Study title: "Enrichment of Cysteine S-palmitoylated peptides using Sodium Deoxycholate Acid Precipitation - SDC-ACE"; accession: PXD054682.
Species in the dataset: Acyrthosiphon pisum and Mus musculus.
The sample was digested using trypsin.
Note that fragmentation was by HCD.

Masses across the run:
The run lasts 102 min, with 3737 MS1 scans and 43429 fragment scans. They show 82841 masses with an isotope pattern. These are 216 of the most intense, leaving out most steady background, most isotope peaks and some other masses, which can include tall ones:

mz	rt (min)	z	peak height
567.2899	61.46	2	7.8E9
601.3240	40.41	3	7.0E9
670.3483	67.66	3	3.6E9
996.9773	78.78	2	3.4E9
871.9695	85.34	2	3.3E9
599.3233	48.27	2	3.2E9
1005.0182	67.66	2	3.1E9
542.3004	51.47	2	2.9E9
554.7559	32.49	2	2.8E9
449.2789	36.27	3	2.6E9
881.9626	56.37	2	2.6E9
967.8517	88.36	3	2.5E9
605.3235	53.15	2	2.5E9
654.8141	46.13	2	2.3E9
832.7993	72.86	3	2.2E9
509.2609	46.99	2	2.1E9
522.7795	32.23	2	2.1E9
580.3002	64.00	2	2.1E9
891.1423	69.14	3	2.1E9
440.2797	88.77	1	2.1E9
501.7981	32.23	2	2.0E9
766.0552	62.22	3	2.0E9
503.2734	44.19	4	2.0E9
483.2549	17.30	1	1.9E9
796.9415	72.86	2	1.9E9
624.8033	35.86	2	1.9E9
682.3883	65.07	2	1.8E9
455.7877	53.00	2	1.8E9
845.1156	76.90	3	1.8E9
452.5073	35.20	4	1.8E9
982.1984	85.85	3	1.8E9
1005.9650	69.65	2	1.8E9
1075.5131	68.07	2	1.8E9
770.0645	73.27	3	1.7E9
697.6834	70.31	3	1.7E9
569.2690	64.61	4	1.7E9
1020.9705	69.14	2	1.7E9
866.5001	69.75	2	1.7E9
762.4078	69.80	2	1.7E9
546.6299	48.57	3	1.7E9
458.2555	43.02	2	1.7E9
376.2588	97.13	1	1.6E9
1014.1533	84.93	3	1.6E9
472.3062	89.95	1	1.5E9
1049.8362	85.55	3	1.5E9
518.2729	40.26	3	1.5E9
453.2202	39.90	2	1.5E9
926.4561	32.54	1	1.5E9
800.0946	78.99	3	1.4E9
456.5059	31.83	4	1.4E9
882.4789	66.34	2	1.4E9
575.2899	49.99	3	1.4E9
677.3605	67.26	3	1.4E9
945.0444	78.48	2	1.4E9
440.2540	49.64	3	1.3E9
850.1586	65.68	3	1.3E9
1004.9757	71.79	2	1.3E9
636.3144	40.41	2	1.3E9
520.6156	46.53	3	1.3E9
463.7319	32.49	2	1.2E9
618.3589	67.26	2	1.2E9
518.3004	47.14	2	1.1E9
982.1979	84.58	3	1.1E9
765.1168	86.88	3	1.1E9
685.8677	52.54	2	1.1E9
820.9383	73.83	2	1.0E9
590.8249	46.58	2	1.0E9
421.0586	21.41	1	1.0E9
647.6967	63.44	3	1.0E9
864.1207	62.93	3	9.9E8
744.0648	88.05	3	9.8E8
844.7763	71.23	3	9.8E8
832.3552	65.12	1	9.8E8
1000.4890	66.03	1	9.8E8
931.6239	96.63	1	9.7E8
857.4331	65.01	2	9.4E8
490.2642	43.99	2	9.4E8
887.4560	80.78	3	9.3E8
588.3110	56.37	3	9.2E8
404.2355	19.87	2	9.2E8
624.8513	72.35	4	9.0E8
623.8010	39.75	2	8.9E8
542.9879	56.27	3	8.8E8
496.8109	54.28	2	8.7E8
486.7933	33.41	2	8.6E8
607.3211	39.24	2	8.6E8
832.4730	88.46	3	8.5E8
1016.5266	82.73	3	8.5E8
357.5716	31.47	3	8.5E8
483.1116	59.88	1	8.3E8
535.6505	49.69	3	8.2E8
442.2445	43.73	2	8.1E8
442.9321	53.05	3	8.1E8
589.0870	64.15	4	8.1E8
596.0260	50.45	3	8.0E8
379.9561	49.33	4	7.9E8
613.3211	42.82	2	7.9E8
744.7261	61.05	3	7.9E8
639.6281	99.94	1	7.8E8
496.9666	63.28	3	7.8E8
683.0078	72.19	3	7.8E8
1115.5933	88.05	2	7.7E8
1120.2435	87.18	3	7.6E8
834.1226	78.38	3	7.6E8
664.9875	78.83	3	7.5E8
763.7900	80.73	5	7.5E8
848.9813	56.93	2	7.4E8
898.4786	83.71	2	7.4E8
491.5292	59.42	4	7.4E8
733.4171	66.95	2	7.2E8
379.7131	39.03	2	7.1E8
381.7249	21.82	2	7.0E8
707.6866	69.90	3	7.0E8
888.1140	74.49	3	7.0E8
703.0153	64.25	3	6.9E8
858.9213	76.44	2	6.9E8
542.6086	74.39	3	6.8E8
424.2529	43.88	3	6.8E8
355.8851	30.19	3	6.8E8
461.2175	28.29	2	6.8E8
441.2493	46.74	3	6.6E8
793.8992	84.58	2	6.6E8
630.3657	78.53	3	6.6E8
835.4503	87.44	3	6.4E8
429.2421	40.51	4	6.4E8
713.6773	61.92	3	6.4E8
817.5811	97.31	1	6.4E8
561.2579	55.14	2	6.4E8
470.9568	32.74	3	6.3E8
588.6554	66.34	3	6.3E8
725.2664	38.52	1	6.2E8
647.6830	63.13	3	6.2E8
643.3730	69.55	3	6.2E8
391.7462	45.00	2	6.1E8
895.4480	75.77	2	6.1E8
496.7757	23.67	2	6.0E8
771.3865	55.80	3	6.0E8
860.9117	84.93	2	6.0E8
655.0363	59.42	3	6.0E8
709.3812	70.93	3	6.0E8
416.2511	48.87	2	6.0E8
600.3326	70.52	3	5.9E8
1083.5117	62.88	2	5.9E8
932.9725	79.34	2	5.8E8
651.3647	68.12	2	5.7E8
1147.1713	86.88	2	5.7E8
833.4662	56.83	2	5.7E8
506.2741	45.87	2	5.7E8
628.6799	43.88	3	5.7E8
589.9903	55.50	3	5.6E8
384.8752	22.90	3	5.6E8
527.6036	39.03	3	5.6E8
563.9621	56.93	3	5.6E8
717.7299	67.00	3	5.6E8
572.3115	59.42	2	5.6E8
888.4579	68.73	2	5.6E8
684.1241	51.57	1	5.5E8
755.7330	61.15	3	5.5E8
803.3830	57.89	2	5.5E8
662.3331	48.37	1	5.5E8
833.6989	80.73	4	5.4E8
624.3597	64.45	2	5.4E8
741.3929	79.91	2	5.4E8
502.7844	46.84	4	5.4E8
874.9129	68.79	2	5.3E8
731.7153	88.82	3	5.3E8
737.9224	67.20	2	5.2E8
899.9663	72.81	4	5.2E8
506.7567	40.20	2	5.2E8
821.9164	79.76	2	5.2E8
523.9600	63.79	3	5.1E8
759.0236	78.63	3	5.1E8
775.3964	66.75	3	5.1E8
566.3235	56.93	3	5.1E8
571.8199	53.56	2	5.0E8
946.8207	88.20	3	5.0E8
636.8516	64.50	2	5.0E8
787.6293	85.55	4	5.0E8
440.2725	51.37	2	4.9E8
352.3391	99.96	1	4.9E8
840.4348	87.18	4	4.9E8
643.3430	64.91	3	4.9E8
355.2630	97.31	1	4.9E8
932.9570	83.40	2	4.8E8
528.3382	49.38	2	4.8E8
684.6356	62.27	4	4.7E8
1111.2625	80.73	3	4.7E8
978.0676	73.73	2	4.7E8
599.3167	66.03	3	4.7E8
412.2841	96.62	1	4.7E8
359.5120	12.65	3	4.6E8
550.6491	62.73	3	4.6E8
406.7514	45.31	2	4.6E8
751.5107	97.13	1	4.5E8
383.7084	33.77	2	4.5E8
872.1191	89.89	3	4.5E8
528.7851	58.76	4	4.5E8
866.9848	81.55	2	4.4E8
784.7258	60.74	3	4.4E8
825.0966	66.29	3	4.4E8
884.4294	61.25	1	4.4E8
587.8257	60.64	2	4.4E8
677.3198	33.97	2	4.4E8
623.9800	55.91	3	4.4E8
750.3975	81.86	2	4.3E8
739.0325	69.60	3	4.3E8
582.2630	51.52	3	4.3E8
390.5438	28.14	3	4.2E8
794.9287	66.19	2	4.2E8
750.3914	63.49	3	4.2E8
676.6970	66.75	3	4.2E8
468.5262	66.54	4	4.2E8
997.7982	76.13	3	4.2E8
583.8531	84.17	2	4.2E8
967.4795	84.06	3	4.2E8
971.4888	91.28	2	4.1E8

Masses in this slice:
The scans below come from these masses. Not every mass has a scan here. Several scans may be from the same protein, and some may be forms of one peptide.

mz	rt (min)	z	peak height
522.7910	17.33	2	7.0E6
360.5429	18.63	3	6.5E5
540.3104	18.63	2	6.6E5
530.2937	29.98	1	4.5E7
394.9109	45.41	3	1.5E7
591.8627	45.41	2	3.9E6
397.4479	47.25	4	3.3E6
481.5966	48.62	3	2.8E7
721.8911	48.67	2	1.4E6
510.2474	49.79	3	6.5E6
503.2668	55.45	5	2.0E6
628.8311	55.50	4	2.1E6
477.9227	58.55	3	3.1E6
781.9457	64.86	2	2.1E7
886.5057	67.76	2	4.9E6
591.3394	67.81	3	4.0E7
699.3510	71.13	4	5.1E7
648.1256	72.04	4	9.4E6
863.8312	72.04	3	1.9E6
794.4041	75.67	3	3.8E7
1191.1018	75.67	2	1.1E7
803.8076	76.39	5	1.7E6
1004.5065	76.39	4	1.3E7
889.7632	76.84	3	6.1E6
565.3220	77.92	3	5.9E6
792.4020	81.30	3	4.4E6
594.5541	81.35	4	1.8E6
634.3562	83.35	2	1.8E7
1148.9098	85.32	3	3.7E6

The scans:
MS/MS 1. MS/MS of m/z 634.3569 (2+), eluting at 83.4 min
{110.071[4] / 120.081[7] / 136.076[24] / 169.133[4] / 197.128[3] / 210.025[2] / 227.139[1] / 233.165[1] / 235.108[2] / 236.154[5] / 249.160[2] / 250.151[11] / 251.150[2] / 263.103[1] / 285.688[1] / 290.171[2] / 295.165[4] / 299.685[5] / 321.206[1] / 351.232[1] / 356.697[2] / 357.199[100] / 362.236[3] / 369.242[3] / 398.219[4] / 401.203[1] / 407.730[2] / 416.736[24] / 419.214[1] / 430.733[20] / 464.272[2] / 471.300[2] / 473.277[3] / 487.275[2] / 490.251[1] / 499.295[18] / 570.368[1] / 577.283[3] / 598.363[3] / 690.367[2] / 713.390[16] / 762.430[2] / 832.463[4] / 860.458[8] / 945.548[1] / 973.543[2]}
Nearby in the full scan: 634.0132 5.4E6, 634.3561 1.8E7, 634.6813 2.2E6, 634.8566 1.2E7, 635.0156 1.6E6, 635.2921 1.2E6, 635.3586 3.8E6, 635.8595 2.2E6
Possible peptides: {"(+304.21)-GHVDFIYL": "98%"}
Matched peaks:
ion	m/z
immonium H	110.071
immonium F	120.081
immonium Y	136.076
internal DF-CO	235.108
internal DF	263.103
y2	295.165
b4^2	357.199
b1	362.236
b5^2	430.733
a2	471.300
b6^2	487.275
b2	499.295
a3	570.368
b3	598.363
b4	713.390
a5	832.463
b5	860.458
a6	945.548
b6	973.543

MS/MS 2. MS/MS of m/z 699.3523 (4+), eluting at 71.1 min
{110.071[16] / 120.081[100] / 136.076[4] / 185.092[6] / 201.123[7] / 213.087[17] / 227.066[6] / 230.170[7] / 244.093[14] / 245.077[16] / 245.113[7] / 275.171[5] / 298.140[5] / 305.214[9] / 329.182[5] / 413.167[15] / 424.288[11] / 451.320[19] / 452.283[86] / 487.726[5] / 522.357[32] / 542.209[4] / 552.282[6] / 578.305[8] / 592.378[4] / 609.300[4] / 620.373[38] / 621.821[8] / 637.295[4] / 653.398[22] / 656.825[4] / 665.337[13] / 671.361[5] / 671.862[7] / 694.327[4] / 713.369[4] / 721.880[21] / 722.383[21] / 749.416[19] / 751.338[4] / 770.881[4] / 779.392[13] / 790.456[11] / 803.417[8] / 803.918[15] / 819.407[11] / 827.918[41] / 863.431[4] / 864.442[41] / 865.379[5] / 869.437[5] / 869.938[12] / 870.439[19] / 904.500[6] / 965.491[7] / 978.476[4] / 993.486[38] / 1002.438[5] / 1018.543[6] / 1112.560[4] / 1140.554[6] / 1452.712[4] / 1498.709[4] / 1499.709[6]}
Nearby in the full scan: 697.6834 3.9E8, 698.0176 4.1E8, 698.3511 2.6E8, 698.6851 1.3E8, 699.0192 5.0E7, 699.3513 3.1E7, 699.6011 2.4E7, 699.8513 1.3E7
Possible peptides: {"(+304.21)-FPAEDEFPDLSSHNNHMAK(+304.21)": "99%"}
Matched peaks:
ion	m/z
immonium H	110.071
immonium F	120.081
internal PD-CO	185.092
internal LS	201.123
internal PD	213.087
internal ED-H2O	227.066
internal ED	245.077
internal PAE	298.140
tag ion	305.214
internal PAED	413.167
a1	424.288
y1	451.320
b1	452.283
y2	522.357
internal PAEDE	542.209
y12^3	552.282
y7^2	578.305
a3	592.378
b3	620.373
y8^2	621.821
internal PDLSSH	637.295
y3	653.398
y9-NH3^2	656.825
y9^2	665.337
y10-NH3^2	713.369
y10^2	721.880
y10^2 iso1	722.383
b4	749.416
y11-NH3^2	770.881
y11^2	779.392
y4	790.456
y12-NH3^2	819.407
y12^2	827.918
b5	864.442
y5	904.500
a6	965.491
b6	993.486
y6	1018.543
a7	1112.560
b7	1140.554

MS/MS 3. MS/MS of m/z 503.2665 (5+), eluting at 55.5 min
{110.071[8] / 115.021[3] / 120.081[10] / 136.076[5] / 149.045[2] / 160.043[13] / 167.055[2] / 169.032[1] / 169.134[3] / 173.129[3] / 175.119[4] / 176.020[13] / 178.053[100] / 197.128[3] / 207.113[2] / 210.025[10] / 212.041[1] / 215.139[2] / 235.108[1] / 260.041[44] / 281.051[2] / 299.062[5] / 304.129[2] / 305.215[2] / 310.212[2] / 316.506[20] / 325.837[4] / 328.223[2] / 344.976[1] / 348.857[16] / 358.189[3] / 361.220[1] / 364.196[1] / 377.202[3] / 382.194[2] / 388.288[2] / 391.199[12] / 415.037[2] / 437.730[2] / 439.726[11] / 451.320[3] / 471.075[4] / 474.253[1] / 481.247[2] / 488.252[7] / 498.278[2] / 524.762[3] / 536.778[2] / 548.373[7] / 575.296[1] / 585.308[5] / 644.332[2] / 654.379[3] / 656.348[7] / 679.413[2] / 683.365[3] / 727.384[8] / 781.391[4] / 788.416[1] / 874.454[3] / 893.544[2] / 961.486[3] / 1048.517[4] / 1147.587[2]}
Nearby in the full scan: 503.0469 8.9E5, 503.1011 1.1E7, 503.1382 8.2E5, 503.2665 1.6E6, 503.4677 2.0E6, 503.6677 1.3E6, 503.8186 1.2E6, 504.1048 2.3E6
Possible peptides: {"(+304.21)-DHSHPPPPPVVSSFAASHSVR": "99%"}
Matched peaks:
ion	m/z
immonium H	110.071
immonium F	120.081
y1	175.119
tag ion	305.215
b6^3	325.837
b7^3	358.189
y3	361.220
y7^2	364.196
b4-H2O^2	382.194
b4^2	391.199
y8^2	437.730
b5^2	439.726
y9^2	481.247
b6^2	488.252
y4	498.278
y10^2	524.762
b7^2	536.778
y5	585.308
b3	644.332
y6	656.348
b10^2	683.365
y7	727.384
b4	781.391
y8	874.454
y9	961.486
y10	1048.517
y11	1147.587

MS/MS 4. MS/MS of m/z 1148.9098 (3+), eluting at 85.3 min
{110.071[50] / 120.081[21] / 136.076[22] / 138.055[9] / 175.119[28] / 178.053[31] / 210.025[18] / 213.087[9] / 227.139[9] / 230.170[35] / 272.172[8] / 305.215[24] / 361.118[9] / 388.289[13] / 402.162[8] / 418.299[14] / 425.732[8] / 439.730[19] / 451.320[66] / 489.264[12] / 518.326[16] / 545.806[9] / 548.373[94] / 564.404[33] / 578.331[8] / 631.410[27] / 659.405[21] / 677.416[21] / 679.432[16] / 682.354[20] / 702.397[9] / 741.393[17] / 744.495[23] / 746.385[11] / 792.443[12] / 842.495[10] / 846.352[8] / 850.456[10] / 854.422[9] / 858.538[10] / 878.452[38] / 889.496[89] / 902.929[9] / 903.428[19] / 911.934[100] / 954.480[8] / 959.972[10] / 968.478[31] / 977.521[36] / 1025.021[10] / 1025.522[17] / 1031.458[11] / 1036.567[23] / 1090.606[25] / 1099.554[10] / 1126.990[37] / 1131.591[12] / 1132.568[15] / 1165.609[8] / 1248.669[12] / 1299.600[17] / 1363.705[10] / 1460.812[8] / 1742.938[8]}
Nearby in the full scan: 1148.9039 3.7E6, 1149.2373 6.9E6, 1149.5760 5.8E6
Possible peptides: {"(+304.21)-LC(+57.02)YHVLGTDQSEDILC(+57.02)AEFPDEPK(+304.21)": "99%"}
Matched peaks:
ion	m/z
immonium H	110.071
immonium F	120.081
immonium Y	136.076
internal PD	213.087
tag ion	305.215
internal C(+57.02)AE	361.118
internal GTDQ	402.162
b1	418.299
b4^2	439.730
y1	451.320
b5^2	489.264
b6^2	545.806
y2	548.373
b2	578.331
y3-H2O	659.405
y3	677.416
b9^2	682.354
b3	741.393
b10^2	746.385
y4	792.443
a4	850.456
b12^2	854.422
b4	878.452
y5	889.496
b13-H2O^2	902.929
b13-NH3^2	903.428
b13^2	911.934
b14-NH3^2	959.972
b14^2	968.478
b5	977.521
b15^2	1025.021
b15^2 iso1	1025.522
y6	1036.567
b6	1090.606
y7	1165.609
b8	1248.669
b9	1363.705

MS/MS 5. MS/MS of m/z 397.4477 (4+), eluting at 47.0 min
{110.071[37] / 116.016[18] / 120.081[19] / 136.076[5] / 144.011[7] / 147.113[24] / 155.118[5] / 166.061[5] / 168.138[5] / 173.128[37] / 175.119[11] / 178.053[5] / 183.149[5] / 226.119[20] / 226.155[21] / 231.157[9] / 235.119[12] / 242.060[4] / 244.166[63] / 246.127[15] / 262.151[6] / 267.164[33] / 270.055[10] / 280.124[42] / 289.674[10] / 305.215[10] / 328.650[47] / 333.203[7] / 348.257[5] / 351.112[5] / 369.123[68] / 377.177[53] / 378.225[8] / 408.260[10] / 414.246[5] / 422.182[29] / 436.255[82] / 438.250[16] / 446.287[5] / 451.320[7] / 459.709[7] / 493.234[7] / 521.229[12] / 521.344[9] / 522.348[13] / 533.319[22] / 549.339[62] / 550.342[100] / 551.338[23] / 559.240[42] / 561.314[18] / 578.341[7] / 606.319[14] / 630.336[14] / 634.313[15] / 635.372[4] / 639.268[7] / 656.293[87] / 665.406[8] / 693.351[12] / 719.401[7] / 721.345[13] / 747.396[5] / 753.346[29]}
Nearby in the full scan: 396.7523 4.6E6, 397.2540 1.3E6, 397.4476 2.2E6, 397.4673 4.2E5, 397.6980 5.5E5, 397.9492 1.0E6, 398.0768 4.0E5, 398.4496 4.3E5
Possible peptides: {"SIRGFC(+57.02)LPPHC(+57.02)SR": "99%"}
Matched peaks:
ion	m/z
immonium H	110.071
immonium F	120.081
a2	173.128
y1	175.119
y2	262.151
y4^2	280.124
y5^2	328.650
y6^2	377.177
b4	414.246
y3	422.182
internal RGFC(+57.02)	521.229
a5	533.319
y4	559.240
b5	561.314
y5-NH3	639.268
y5	656.293
a6	693.351
b6	721.345
y6	753.346

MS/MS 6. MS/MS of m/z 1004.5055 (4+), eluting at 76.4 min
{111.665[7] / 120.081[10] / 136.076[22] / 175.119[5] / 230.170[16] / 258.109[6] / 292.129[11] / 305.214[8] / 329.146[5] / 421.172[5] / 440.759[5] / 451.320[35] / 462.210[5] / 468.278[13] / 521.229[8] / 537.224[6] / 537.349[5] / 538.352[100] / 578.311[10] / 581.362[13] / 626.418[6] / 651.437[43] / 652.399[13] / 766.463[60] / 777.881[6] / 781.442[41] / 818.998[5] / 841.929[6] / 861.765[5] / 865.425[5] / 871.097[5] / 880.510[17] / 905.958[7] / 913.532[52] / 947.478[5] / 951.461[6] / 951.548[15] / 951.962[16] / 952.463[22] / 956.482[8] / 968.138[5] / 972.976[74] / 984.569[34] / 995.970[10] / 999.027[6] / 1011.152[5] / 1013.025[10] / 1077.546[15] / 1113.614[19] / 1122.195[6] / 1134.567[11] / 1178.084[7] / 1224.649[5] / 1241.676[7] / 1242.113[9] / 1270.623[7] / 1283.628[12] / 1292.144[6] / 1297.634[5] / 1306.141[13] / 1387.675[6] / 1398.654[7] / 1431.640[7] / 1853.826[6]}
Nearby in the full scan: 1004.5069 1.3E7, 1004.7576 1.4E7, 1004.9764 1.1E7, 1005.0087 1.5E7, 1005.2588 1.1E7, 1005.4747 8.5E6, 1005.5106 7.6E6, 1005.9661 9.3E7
Possible peptides: {"YLAEVAC(+57.02)GDDRK(+304.21)QTIENSQGAYQEAFDISK(+304.21)": "99%"}
Matched peaks:
ion	m/z
immonium F	120.081
immonium Y	136.076
internal QE	258.109
internal YQ	292.129
tag ion	305.214
internal QEA	329.146
internal YQE	421.172
y1	451.320
y2	538.352
y3	651.437
y4	766.463
b12^2	841.929
b21^3	871.097
b13^2	905.958
y5	913.532
b14-H2O^2	947.478
b14^2	956.482
b23^3	968.138
y6	984.569
b24^3	1011.152
b15^2	1013.025
b16^2	1077.546
y7	1113.614
b27^3	1122.195
b17^2	1134.567
b18^2	1178.084
y8-NH3	1224.649
y8	1241.676
b19^2	1242.113
b20^2	1270.623
b21-NH3^2	1297.634
b21^2	1306.141
b22^2	1387.675

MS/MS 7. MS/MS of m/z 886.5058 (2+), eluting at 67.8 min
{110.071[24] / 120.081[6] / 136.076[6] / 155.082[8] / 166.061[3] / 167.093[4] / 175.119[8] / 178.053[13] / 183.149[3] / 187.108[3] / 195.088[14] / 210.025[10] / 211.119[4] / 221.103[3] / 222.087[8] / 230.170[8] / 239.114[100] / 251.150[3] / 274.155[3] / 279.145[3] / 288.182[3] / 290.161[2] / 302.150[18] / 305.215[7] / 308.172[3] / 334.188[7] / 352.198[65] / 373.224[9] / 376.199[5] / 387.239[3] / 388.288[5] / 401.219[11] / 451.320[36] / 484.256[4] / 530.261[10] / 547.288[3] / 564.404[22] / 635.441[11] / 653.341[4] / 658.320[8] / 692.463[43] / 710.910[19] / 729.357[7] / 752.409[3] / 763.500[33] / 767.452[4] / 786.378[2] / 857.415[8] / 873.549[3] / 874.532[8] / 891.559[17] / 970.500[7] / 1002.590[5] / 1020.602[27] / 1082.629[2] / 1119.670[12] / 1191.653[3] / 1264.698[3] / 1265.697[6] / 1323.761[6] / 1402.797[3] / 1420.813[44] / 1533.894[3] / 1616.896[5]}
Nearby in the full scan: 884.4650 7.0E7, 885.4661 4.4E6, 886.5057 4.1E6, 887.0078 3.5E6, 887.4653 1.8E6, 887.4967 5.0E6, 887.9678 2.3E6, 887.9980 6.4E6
Possible peptides: {"THLPGFVEQAGALK(+304.21)": "99%"}
Matched peaks:
ion	m/z
immonium H	110.071
immonium F	120.081
internal PG	155.082
a2	211.119
b2-H2O	221.103
b2	239.114
internal HL	251.150
internal PGF	302.150
tag ion	305.215
b3-H2O	334.188
b3	352.198
internal PGFV	401.219
y1	451.320
internal PGFVE	530.261
y2	564.404
y3	635.441
b6	653.341
internal PGFVEQ	658.320
y4	692.463
y11^2	710.910
b7	752.409
y5	763.500
y12^2	767.452
y6-NH3	874.532
y6	891.559
y7-H2O	1002.590
y7	1020.602
y8	1119.670
y10	1323.761
y11-H2O	1402.797
y11	1420.813
y12	1533.894

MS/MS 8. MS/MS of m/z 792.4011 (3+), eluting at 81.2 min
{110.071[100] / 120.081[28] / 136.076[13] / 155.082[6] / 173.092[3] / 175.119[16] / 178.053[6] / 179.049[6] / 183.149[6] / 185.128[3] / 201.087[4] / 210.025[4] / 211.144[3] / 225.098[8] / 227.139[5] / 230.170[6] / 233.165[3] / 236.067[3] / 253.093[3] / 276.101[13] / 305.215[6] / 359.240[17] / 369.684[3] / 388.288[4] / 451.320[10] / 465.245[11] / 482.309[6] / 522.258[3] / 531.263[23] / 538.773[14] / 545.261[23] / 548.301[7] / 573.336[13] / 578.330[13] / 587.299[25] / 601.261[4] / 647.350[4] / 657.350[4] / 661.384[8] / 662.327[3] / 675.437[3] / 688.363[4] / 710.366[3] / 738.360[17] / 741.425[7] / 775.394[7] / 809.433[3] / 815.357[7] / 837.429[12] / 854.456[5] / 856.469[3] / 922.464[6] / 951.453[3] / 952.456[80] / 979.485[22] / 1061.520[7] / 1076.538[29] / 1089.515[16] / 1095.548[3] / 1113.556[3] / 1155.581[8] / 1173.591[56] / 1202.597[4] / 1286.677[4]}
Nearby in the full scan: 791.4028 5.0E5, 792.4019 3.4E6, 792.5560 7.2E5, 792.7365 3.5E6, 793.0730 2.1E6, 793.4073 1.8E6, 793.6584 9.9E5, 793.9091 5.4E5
Possible peptides: {"(+304.21)-C(+57.02)LC(+57.02)VDHLPPGFSDVDALR": "99%"}
Matched peaks:
ion	m/z
immonium H	110.071
immonium F	120.081
internal PG	155.082
y1	175.119
internal LP-CO	183.149
internal AL	185.128
internal LP	211.144
internal DH-CO	225.098
internal DH	253.093
tag ion	305.215
y3	359.240
b1	465.245
y10^2	538.773
b6^2	545.261
y5	573.336
b2	578.330
y11^2	587.299
internal PPGFSD	601.261
y6	688.363
a3	710.366
b3	738.360
y7	775.394
a4	809.433
b4	837.429
y8	922.464
b5	952.456
y9	979.485
a6	1061.520
y10	1076.538
b6	1089.515
y11-H2O	1155.581
y11	1173.591
b7	1202.597
y12	1286.677

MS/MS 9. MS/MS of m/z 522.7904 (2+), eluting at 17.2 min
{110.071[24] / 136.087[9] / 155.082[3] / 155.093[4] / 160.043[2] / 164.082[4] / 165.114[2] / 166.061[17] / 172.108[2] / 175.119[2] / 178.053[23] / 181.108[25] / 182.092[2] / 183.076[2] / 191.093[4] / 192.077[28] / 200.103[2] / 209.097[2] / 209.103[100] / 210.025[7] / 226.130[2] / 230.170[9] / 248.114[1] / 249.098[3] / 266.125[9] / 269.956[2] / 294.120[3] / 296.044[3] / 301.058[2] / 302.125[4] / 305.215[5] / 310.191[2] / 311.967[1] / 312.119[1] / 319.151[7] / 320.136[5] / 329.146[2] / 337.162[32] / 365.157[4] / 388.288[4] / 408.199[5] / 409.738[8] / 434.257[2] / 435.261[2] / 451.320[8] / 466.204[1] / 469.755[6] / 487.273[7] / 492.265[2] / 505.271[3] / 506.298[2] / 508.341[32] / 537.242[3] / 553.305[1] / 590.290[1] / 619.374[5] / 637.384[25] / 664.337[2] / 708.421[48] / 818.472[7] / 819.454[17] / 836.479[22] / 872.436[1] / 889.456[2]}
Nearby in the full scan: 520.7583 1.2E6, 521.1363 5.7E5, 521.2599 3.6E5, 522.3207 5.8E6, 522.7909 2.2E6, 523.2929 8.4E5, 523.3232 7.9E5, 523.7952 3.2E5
Possible peptides: {"AHQAEGK(+304.21)": "99%"}
Matched peaks:
ion	m/z
immonium H	110.071
internal QA-CO	172.108
a2	181.108
b2-H2O	191.093
internal QA	200.103
b2	209.103
internal HQ	266.125
tag ion	305.215
b3-H2O	319.151
b3-NH3	320.136
internal QAE	329.146
b3	337.162
b4	408.199
y5-H2O^2	409.738
y1	451.320
internal HQAE	466.204
y6^2	487.273
y2	508.341
b5	537.242
y3-H2O	619.374
y3	637.384
y4	708.421
y5-H2O	818.472
y5-NH3	819.454
y5	836.479

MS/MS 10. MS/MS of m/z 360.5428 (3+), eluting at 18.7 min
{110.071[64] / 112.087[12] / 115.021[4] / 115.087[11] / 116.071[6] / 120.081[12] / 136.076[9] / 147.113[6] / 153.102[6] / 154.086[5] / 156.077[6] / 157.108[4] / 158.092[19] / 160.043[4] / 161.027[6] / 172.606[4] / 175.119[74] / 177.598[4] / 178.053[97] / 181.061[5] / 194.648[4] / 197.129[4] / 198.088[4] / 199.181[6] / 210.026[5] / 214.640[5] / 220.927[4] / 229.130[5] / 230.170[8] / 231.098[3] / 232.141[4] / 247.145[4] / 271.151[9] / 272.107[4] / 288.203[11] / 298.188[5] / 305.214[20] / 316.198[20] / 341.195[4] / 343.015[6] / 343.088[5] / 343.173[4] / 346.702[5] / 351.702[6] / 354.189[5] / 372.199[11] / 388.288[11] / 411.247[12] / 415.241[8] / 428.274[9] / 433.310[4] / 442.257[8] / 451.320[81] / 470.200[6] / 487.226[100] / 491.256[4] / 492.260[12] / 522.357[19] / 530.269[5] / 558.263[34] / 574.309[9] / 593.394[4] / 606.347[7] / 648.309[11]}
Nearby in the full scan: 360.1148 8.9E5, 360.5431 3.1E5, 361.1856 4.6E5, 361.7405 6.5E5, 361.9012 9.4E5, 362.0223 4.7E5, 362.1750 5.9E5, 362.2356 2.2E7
Possible peptides: {"RNTDAAK(+304.21)": "98%"}
Matched peaks:
ion	m/z
immonium R-NH3	112.087
b3-H2O^2	177.598
b2	271.151
tag ion	305.214
b3-H2O	354.189
b3	372.199
y1-H2O	433.310
y1	451.320
b4-NH3	470.200
b4	487.226
y2	522.357
a5	530.269
b5	558.263
y3	593.394

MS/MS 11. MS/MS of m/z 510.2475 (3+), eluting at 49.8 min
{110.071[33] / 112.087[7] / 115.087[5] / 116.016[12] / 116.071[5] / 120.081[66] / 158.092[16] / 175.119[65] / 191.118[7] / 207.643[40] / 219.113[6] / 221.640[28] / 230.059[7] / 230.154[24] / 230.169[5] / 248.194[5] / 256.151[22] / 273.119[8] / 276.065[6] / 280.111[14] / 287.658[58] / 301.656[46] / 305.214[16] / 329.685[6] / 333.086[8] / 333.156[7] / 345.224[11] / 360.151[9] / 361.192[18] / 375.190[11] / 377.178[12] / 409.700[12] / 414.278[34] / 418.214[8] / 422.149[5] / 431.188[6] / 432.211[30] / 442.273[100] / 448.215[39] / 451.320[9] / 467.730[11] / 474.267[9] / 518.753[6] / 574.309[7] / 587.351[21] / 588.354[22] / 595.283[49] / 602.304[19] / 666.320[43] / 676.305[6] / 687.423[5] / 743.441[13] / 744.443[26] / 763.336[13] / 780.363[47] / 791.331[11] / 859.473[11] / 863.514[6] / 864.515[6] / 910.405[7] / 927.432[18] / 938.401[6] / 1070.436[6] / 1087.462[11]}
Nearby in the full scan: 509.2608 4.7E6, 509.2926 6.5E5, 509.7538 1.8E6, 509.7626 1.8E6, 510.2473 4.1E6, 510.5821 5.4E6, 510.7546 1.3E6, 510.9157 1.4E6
Possible peptides: {"(+304.21)-HC(+57.02)FNAFASDR": "99%"}
Matched peaks:
ion	m/z
immonium H	110.071
immonium R-NH3	112.087
immonium F	120.081
y1-NH3	158.092
y1	175.119
internal AF-CO	191.118
internal AF	219.113
b1^2	221.640
y2-NH3	273.119
b2^2	301.656
tag ion	305.214
internal FNA	333.156
y3-NH3	360.151
b3^2	375.190
y3	377.178
a1	414.278
internal C(+57.02)FN	422.149
y4-NH3	431.188
b4^2	432.211
b1	442.273
y4	448.215
b5^2	467.730
a2	574.309
y5	595.283
b2	602.304
y6	666.320
y7-NH3	763.336
y7	780.363
y8-NH3	910.405
y8	927.432
y9-NH3	1070.436
y9	1087.462

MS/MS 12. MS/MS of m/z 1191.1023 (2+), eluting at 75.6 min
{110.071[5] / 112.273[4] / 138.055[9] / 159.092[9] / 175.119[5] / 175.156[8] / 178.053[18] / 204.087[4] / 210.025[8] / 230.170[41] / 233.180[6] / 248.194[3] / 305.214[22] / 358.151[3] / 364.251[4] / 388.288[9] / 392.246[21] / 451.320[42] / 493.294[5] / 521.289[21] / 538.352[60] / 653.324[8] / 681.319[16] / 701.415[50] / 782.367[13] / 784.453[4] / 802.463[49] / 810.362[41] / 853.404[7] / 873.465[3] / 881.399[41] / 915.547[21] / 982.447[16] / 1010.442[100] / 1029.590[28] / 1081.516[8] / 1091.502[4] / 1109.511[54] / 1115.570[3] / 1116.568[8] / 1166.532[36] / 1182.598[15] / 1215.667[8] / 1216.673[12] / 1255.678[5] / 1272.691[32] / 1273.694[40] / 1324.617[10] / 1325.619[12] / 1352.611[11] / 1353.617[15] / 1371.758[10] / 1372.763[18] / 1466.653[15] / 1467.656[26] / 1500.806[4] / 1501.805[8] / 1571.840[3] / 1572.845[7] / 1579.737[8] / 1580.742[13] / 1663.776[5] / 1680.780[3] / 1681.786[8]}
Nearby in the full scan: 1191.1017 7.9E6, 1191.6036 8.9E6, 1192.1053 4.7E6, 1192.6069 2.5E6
Possible peptides: {"(+304.21)-SEC(+57.02)EAEVGWNLTYSK(+304.21)": "99%"}
Matched peaks:
ion	m/z
immonium W	159.092
tag ion	305.214
internal GWN	358.151
a1	364.251
b1	392.246
y1	451.320
a2	493.294
b2	521.289
y2	538.352
a3	653.324
b3	681.319
y3	701.415
a4	782.367
y4-H2O	784.453
y4	802.463
b4	810.362
a5	853.404
b5	881.399
y5	915.547
a6	982.447
b6	1010.442
y6	1029.590
a7	1081.516
b7-H2O	1091.502
b7	1109.511
b8	1166.532
parent-NH3^2	1182.598
y7	1215.667
y7 iso1	1216.673
y8	1272.691
y8 iso1	1273.694
a9	1324.617
a9 iso1	1325.619
b9	1352.611
b9 iso1	1353.617
y9	1371.758
b10	1466.653
b10 iso1	1467.656
y10	1500.806
y10 iso1	1501.805
y11	1571.840
b11	1579.737
b11 iso1	1580.742
b12	1680.780

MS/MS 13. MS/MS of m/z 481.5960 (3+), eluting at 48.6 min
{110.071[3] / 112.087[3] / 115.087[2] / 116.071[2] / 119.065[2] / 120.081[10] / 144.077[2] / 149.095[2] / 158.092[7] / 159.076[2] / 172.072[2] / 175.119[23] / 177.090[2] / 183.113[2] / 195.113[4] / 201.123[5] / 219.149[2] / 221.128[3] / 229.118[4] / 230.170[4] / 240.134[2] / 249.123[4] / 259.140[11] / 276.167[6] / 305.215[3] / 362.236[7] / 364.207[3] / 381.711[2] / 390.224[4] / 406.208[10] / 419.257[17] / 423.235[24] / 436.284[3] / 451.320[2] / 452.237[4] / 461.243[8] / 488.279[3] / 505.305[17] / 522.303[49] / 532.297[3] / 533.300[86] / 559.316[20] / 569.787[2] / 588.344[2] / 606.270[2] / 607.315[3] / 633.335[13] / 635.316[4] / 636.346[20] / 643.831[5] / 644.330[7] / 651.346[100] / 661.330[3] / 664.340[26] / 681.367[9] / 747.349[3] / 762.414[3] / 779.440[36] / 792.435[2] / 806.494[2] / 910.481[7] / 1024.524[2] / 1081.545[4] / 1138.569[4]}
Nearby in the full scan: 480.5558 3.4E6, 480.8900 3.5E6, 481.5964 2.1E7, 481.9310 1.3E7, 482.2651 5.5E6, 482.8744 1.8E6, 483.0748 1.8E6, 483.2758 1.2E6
Possible peptides: {"GGNMK(+304.21)EVFTR": "99%"}
Matched peaks:
ion	m/z
immonium R-NH3	112.087
immonium F	120.081
internal GN-CO	144.077
y1-NH3	158.092
internal GN	172.072
y1	175.119
internal EV-CO	201.123
internal FT-CO	221.128
internal EV	229.118
internal FT	249.123
y2-NH3	259.140
y2	276.167
tag ion	305.215
y3-NH3	406.208
y3	423.235
b6-H2O^2	452.237
b6^2	461.243
y4	522.303
y5-H2O	633.335
y5	651.346
b5	792.435

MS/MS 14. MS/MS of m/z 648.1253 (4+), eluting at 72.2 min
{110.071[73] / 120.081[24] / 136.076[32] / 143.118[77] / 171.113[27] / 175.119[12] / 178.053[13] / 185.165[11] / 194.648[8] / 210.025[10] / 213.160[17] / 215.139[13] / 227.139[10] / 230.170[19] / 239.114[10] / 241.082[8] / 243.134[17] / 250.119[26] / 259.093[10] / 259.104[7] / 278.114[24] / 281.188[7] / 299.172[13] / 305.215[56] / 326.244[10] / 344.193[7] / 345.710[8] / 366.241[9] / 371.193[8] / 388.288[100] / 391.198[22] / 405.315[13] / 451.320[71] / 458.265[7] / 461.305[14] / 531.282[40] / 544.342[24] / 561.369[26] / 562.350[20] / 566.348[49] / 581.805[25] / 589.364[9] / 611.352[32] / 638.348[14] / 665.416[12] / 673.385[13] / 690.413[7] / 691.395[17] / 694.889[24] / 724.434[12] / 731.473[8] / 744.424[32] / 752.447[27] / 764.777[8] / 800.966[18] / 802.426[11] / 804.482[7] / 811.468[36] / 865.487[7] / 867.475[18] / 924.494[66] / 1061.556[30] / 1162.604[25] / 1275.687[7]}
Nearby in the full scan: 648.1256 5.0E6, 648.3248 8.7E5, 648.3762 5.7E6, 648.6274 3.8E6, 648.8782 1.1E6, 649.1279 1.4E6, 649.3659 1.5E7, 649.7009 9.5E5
Possible peptides: {"GLQK(+304.21)EEIVLLTHGDSVDK(+304.21)": "99%"}
Matched peaks:
ion	m/z
immonium H	110.071
a2	143.118
b2	171.113
internal IV-CO	185.165
internal IV	213.160
internal LT	215.139
internal TH	239.114
internal EE-H2O	241.082
internal EI	243.134
internal EE	259.093
b3	299.172
tag ion	305.215
internal IVL	326.244
b4^2	366.241
y1	451.320
y7^2	531.282
internal K(+304.21)E-H2O	544.342
internal QK(+304.21)	561.369
internal K(+304.21)E	562.350
y2	566.348
y8^2	581.805
y9^2	638.348
y3	665.416
internal K(+304.21)EE-H2O	673.385
internal QK(+304.21)E	690.413
internal K(+304.21)EE	691.395
y10^2	694.889
b4	731.473
y11^2	744.424
y4	752.447
y12^2	800.966
internal K(+304.21)EEI	804.482
y13^2	865.487
y5	867.475
y6	924.494
y7	1061.556
y8	1162.604
y9	1275.687

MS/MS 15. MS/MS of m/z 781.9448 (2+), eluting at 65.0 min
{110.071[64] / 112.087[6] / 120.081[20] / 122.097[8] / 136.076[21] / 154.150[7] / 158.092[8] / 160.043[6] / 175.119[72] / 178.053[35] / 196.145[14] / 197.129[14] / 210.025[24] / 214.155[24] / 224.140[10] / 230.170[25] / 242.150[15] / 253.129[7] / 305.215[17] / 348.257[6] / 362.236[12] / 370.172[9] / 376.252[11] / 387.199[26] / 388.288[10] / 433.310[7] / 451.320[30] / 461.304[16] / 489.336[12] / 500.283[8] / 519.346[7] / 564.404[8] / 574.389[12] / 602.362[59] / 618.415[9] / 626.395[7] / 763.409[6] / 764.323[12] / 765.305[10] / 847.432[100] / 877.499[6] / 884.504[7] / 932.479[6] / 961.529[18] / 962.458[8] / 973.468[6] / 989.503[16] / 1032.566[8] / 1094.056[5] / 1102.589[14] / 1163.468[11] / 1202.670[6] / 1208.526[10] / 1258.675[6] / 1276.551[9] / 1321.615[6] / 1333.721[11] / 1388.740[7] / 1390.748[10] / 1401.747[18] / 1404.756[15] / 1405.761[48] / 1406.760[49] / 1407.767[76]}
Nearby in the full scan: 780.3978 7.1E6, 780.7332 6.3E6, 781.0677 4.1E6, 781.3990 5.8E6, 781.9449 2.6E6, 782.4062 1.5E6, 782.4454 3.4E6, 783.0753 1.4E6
Possible peptides: {"(+304.21)-GVLGGTGDALGVSR": "99%"}
Matched peaks:
ion	m/z
immonium R-NH3	112.087
y1-NH3	158.092
y1	175.119
internal ALG	242.150
tag ion	305.215
b1	362.236
a2	433.310
b2	461.304
b3	574.389
y6	602.362
y10	932.479
b8	961.529
y11	989.503
b9	1032.566
y12	1102.589
b11	1202.670

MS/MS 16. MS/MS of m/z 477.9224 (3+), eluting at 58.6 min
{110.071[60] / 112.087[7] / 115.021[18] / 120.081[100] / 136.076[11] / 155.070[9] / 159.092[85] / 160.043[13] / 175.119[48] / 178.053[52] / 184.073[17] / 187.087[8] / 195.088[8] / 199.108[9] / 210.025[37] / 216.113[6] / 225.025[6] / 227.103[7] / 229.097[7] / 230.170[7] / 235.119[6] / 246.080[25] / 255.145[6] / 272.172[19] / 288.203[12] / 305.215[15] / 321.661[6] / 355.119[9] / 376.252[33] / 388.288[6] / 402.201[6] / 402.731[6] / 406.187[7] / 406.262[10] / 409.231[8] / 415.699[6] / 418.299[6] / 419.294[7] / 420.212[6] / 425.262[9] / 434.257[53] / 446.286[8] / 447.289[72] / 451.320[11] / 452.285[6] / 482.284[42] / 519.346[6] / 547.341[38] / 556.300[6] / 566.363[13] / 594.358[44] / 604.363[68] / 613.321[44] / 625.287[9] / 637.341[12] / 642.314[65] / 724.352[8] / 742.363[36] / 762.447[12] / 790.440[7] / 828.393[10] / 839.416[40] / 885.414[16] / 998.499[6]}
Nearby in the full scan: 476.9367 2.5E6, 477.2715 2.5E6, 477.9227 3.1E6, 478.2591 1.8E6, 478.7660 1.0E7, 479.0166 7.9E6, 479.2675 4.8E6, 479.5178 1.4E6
Possible peptides: {"(+304.21)-ELGWC(+57.02)GHLR": "99%"}
Matched peaks:
ion	m/z
immonium H	110.071
immonium R-NH3	112.087
immonium W	159.092
y1	175.119
internal GH	195.088
y2	288.203
tag ion	305.215
y5^2	321.661
internal C(+57.02)GH	355.119
y6-NH3^2	406.187
a1	406.262
y3	425.262
b1	434.257
y4	482.284
a2	519.346
b2	547.341
b3	604.363
y5-NH3	625.287
y5	642.314
a4	762.447
b4	790.440
y6	828.393
y7	885.414
y8	998.499

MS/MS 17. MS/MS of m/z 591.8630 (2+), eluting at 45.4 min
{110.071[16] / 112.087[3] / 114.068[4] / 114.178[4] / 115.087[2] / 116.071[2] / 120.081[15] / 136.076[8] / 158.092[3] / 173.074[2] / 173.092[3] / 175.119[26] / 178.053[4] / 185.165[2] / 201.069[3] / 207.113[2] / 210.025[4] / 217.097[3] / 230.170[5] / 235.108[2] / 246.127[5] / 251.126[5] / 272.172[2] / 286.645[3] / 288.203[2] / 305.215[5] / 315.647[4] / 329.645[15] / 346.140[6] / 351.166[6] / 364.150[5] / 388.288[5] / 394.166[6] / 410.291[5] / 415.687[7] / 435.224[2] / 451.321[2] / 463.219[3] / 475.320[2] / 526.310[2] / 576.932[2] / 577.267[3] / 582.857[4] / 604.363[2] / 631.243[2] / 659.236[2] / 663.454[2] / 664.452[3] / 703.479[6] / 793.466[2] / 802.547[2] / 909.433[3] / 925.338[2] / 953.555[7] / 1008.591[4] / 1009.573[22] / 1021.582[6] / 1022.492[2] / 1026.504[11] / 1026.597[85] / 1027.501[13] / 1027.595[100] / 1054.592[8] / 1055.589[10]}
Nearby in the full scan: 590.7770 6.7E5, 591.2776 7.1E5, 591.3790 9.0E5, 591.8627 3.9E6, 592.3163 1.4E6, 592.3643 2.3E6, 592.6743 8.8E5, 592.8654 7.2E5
Possible peptides: {"FSEVLK(+304.21)R": "90%"}
Matched peaks:
ion	m/z
immonium R-NH3	112.087
immonium F	120.081
y1-NH3	158.092
y1	175.119
a2	207.113
b2-H2O	217.097
b2	235.108
tag ion	305.215
b3-H2O	346.140
b3	364.150
y4^2	410.291
a4	435.224
b4	463.219
parent-H2O^2	582.857
y3-NH3	703.479
y4-NH3	802.547

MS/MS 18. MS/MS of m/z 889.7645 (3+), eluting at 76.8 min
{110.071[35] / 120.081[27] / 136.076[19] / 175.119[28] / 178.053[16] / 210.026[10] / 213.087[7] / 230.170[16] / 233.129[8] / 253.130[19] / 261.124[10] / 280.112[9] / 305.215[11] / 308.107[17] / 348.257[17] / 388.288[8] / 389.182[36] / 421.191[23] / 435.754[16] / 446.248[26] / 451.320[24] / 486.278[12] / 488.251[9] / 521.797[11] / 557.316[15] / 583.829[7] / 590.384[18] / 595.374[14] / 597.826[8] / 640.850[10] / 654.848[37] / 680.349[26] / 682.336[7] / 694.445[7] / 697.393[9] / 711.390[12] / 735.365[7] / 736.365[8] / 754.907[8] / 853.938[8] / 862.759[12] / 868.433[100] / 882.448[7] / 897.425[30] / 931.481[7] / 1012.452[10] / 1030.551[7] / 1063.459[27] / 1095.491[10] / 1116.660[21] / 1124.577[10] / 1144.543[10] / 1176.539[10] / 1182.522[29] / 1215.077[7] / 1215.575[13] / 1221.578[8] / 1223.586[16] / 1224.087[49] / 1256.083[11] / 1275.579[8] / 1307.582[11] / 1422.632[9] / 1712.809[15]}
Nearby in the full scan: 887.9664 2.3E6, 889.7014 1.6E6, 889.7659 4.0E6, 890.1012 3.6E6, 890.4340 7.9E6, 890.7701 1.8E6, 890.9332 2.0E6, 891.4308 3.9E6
Possible peptides: {"(+304.21)-SVREDGVFNISM(+15.99)DNTC(+57.02)SLFR": "90%"}
Matched peaks:
ion	m/z
immonium F	120.081
y1	175.119
tag ion	305.215
b5^2	446.248
b8^2	597.826
b9^2	654.848
y5	682.336
b10^2	711.390
b11^2	754.907
parent-CH4SO^3	868.433
y7	897.425
b6-NH3	931.481
y8	1012.452
b7-NH3	1030.551
y9-CH4SO	1095.491
y10-CH4SO	1182.522
y15-CH4SO	1712.809

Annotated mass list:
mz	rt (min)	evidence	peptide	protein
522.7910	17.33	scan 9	AHQAEGK(+304.21)	Prdx5
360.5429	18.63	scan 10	RNTDAAK(+304.21)	Galnt3
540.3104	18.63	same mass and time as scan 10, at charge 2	RNTDAAK(+304.21)	Galnt3
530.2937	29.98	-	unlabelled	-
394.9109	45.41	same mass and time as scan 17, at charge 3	FSEVLK(+304.21)R	Ckb
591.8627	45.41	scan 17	FSEVLK(+304.21)R	Ckb
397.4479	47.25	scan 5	SIRGFC(+57.02)LPPHC(+57.02)SR	Ckb
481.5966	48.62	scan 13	GGNMK(+304.21)EVFTR	Ckb
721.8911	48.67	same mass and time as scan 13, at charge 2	GGNMK(+304.21)EVFTR	Ckb
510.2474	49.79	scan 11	(+304.21)-HC(+57.02)FNAFASDR	Galnt3 (or a close relative)
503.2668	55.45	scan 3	(+304.21)-DHSHPPPPPVVSSFAASHSVR	Pex6
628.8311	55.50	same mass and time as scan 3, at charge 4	(+304.21)-DHSHPPPPPVVSSFAASHSVR	Pex6
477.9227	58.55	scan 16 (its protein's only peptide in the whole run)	(+304.21)-ELGWC(+57.02)GHLR	Neurl2 (rests on one peptide)
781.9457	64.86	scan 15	(+304.21)-GVLGGTGDALGVSR	Pex6
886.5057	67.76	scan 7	THLPGFVEQAGALK(+304.21)	Prdx5
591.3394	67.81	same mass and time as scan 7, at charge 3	THLPGFVEQAGALK(+304.21)	Prdx5
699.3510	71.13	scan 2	(+304.21)-FPAEDEFPDLSSHNNHMAK(+304.21)	Ckb
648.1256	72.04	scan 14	GLQK(+304.21)EEIVLLTHGDSVDK(+304.21)	Gmps
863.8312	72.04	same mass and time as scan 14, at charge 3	GLQK(+304.21)EEIVLLTHGDSVDK(+304.21)	Gmps
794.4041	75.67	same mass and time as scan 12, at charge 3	(+304.21)-SEC(+57.02)EAEVGWNLTYSK(+304.21)	Stard10
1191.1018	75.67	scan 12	(+304.21)-SEC(+57.02)EAEVGWNLTYSK(+304.21)	Stard10
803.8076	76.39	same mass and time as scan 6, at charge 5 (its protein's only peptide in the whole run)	YLAEVAC(+57.02)GDDRK(+304.21)QTIENSQGAYQEAFDISK(+304.21)	Ywhaq (rests on one peptide)
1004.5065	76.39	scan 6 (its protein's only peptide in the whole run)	YLAEVAC(+57.02)GDDRK(+304.21)QTIENSQGAYQEAFDISK(+304.21)	Ywhaq (rests on one peptide)
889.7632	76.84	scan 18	(+304.21)-SVREDGVFNISM(+15.99)DNTC(+57.02)SLFR	Gmps
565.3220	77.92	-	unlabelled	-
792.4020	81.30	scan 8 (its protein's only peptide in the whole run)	(+304.21)-C(+57.02)LC(+57.02)VDHLPPGFSDVDALR	Raver1 (rests on one peptide)
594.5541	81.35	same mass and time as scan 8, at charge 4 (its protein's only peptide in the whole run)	(+304.21)-C(+57.02)LC(+57.02)VDHLPPGFSDVDALR	Raver1 (rests on one peptide)
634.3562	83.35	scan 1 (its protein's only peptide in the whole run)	(+304.21)-GHVDFIYL	Ecsit (rests on one peptide)
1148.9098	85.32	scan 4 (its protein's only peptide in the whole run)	(+304.21)-LC(+57.02)YHVLGTDQSEDILC(+57.02)AEFPDEPK(+304.21)	Prep (rests on one peptide)

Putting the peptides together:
- Scans 2, 5, 13 and 17: 4 peptides of Creatine kinase B-type (Ckb, Q04447). These scans cover residues 14-32, 136-148, 243-252 and 308-314 of its 381 residues.
- Scans 3 and 15: 2 peptides of Peroxisomal ATPase PEX6 (Pex6, Q99LC9). These scans cover residues 172-192 and 196-209 of its 981 residues.
- Scans 7 and 9: 2 peptides of Peroxiredoxin-5, mitochondrial (Prdx5, P99029). These scans cover residues 99-112 and 136-142 of its 210 residues.
- Scans 10 and 11: 2 peptides of Polypeptide N-acetylgalactosaminyltransferase 3 (Galnt3, P70419). These scans cover residues 148-157 and 454-460 of its 633 residues. 1 of the peptides could also come from a close relative.
- Scans 14 and 18: 2 peptides of GMP synthase [glutamine-hydrolyzing] (Gmps, Q3THK7). These scans cover residues 122-159 of its 693 residues.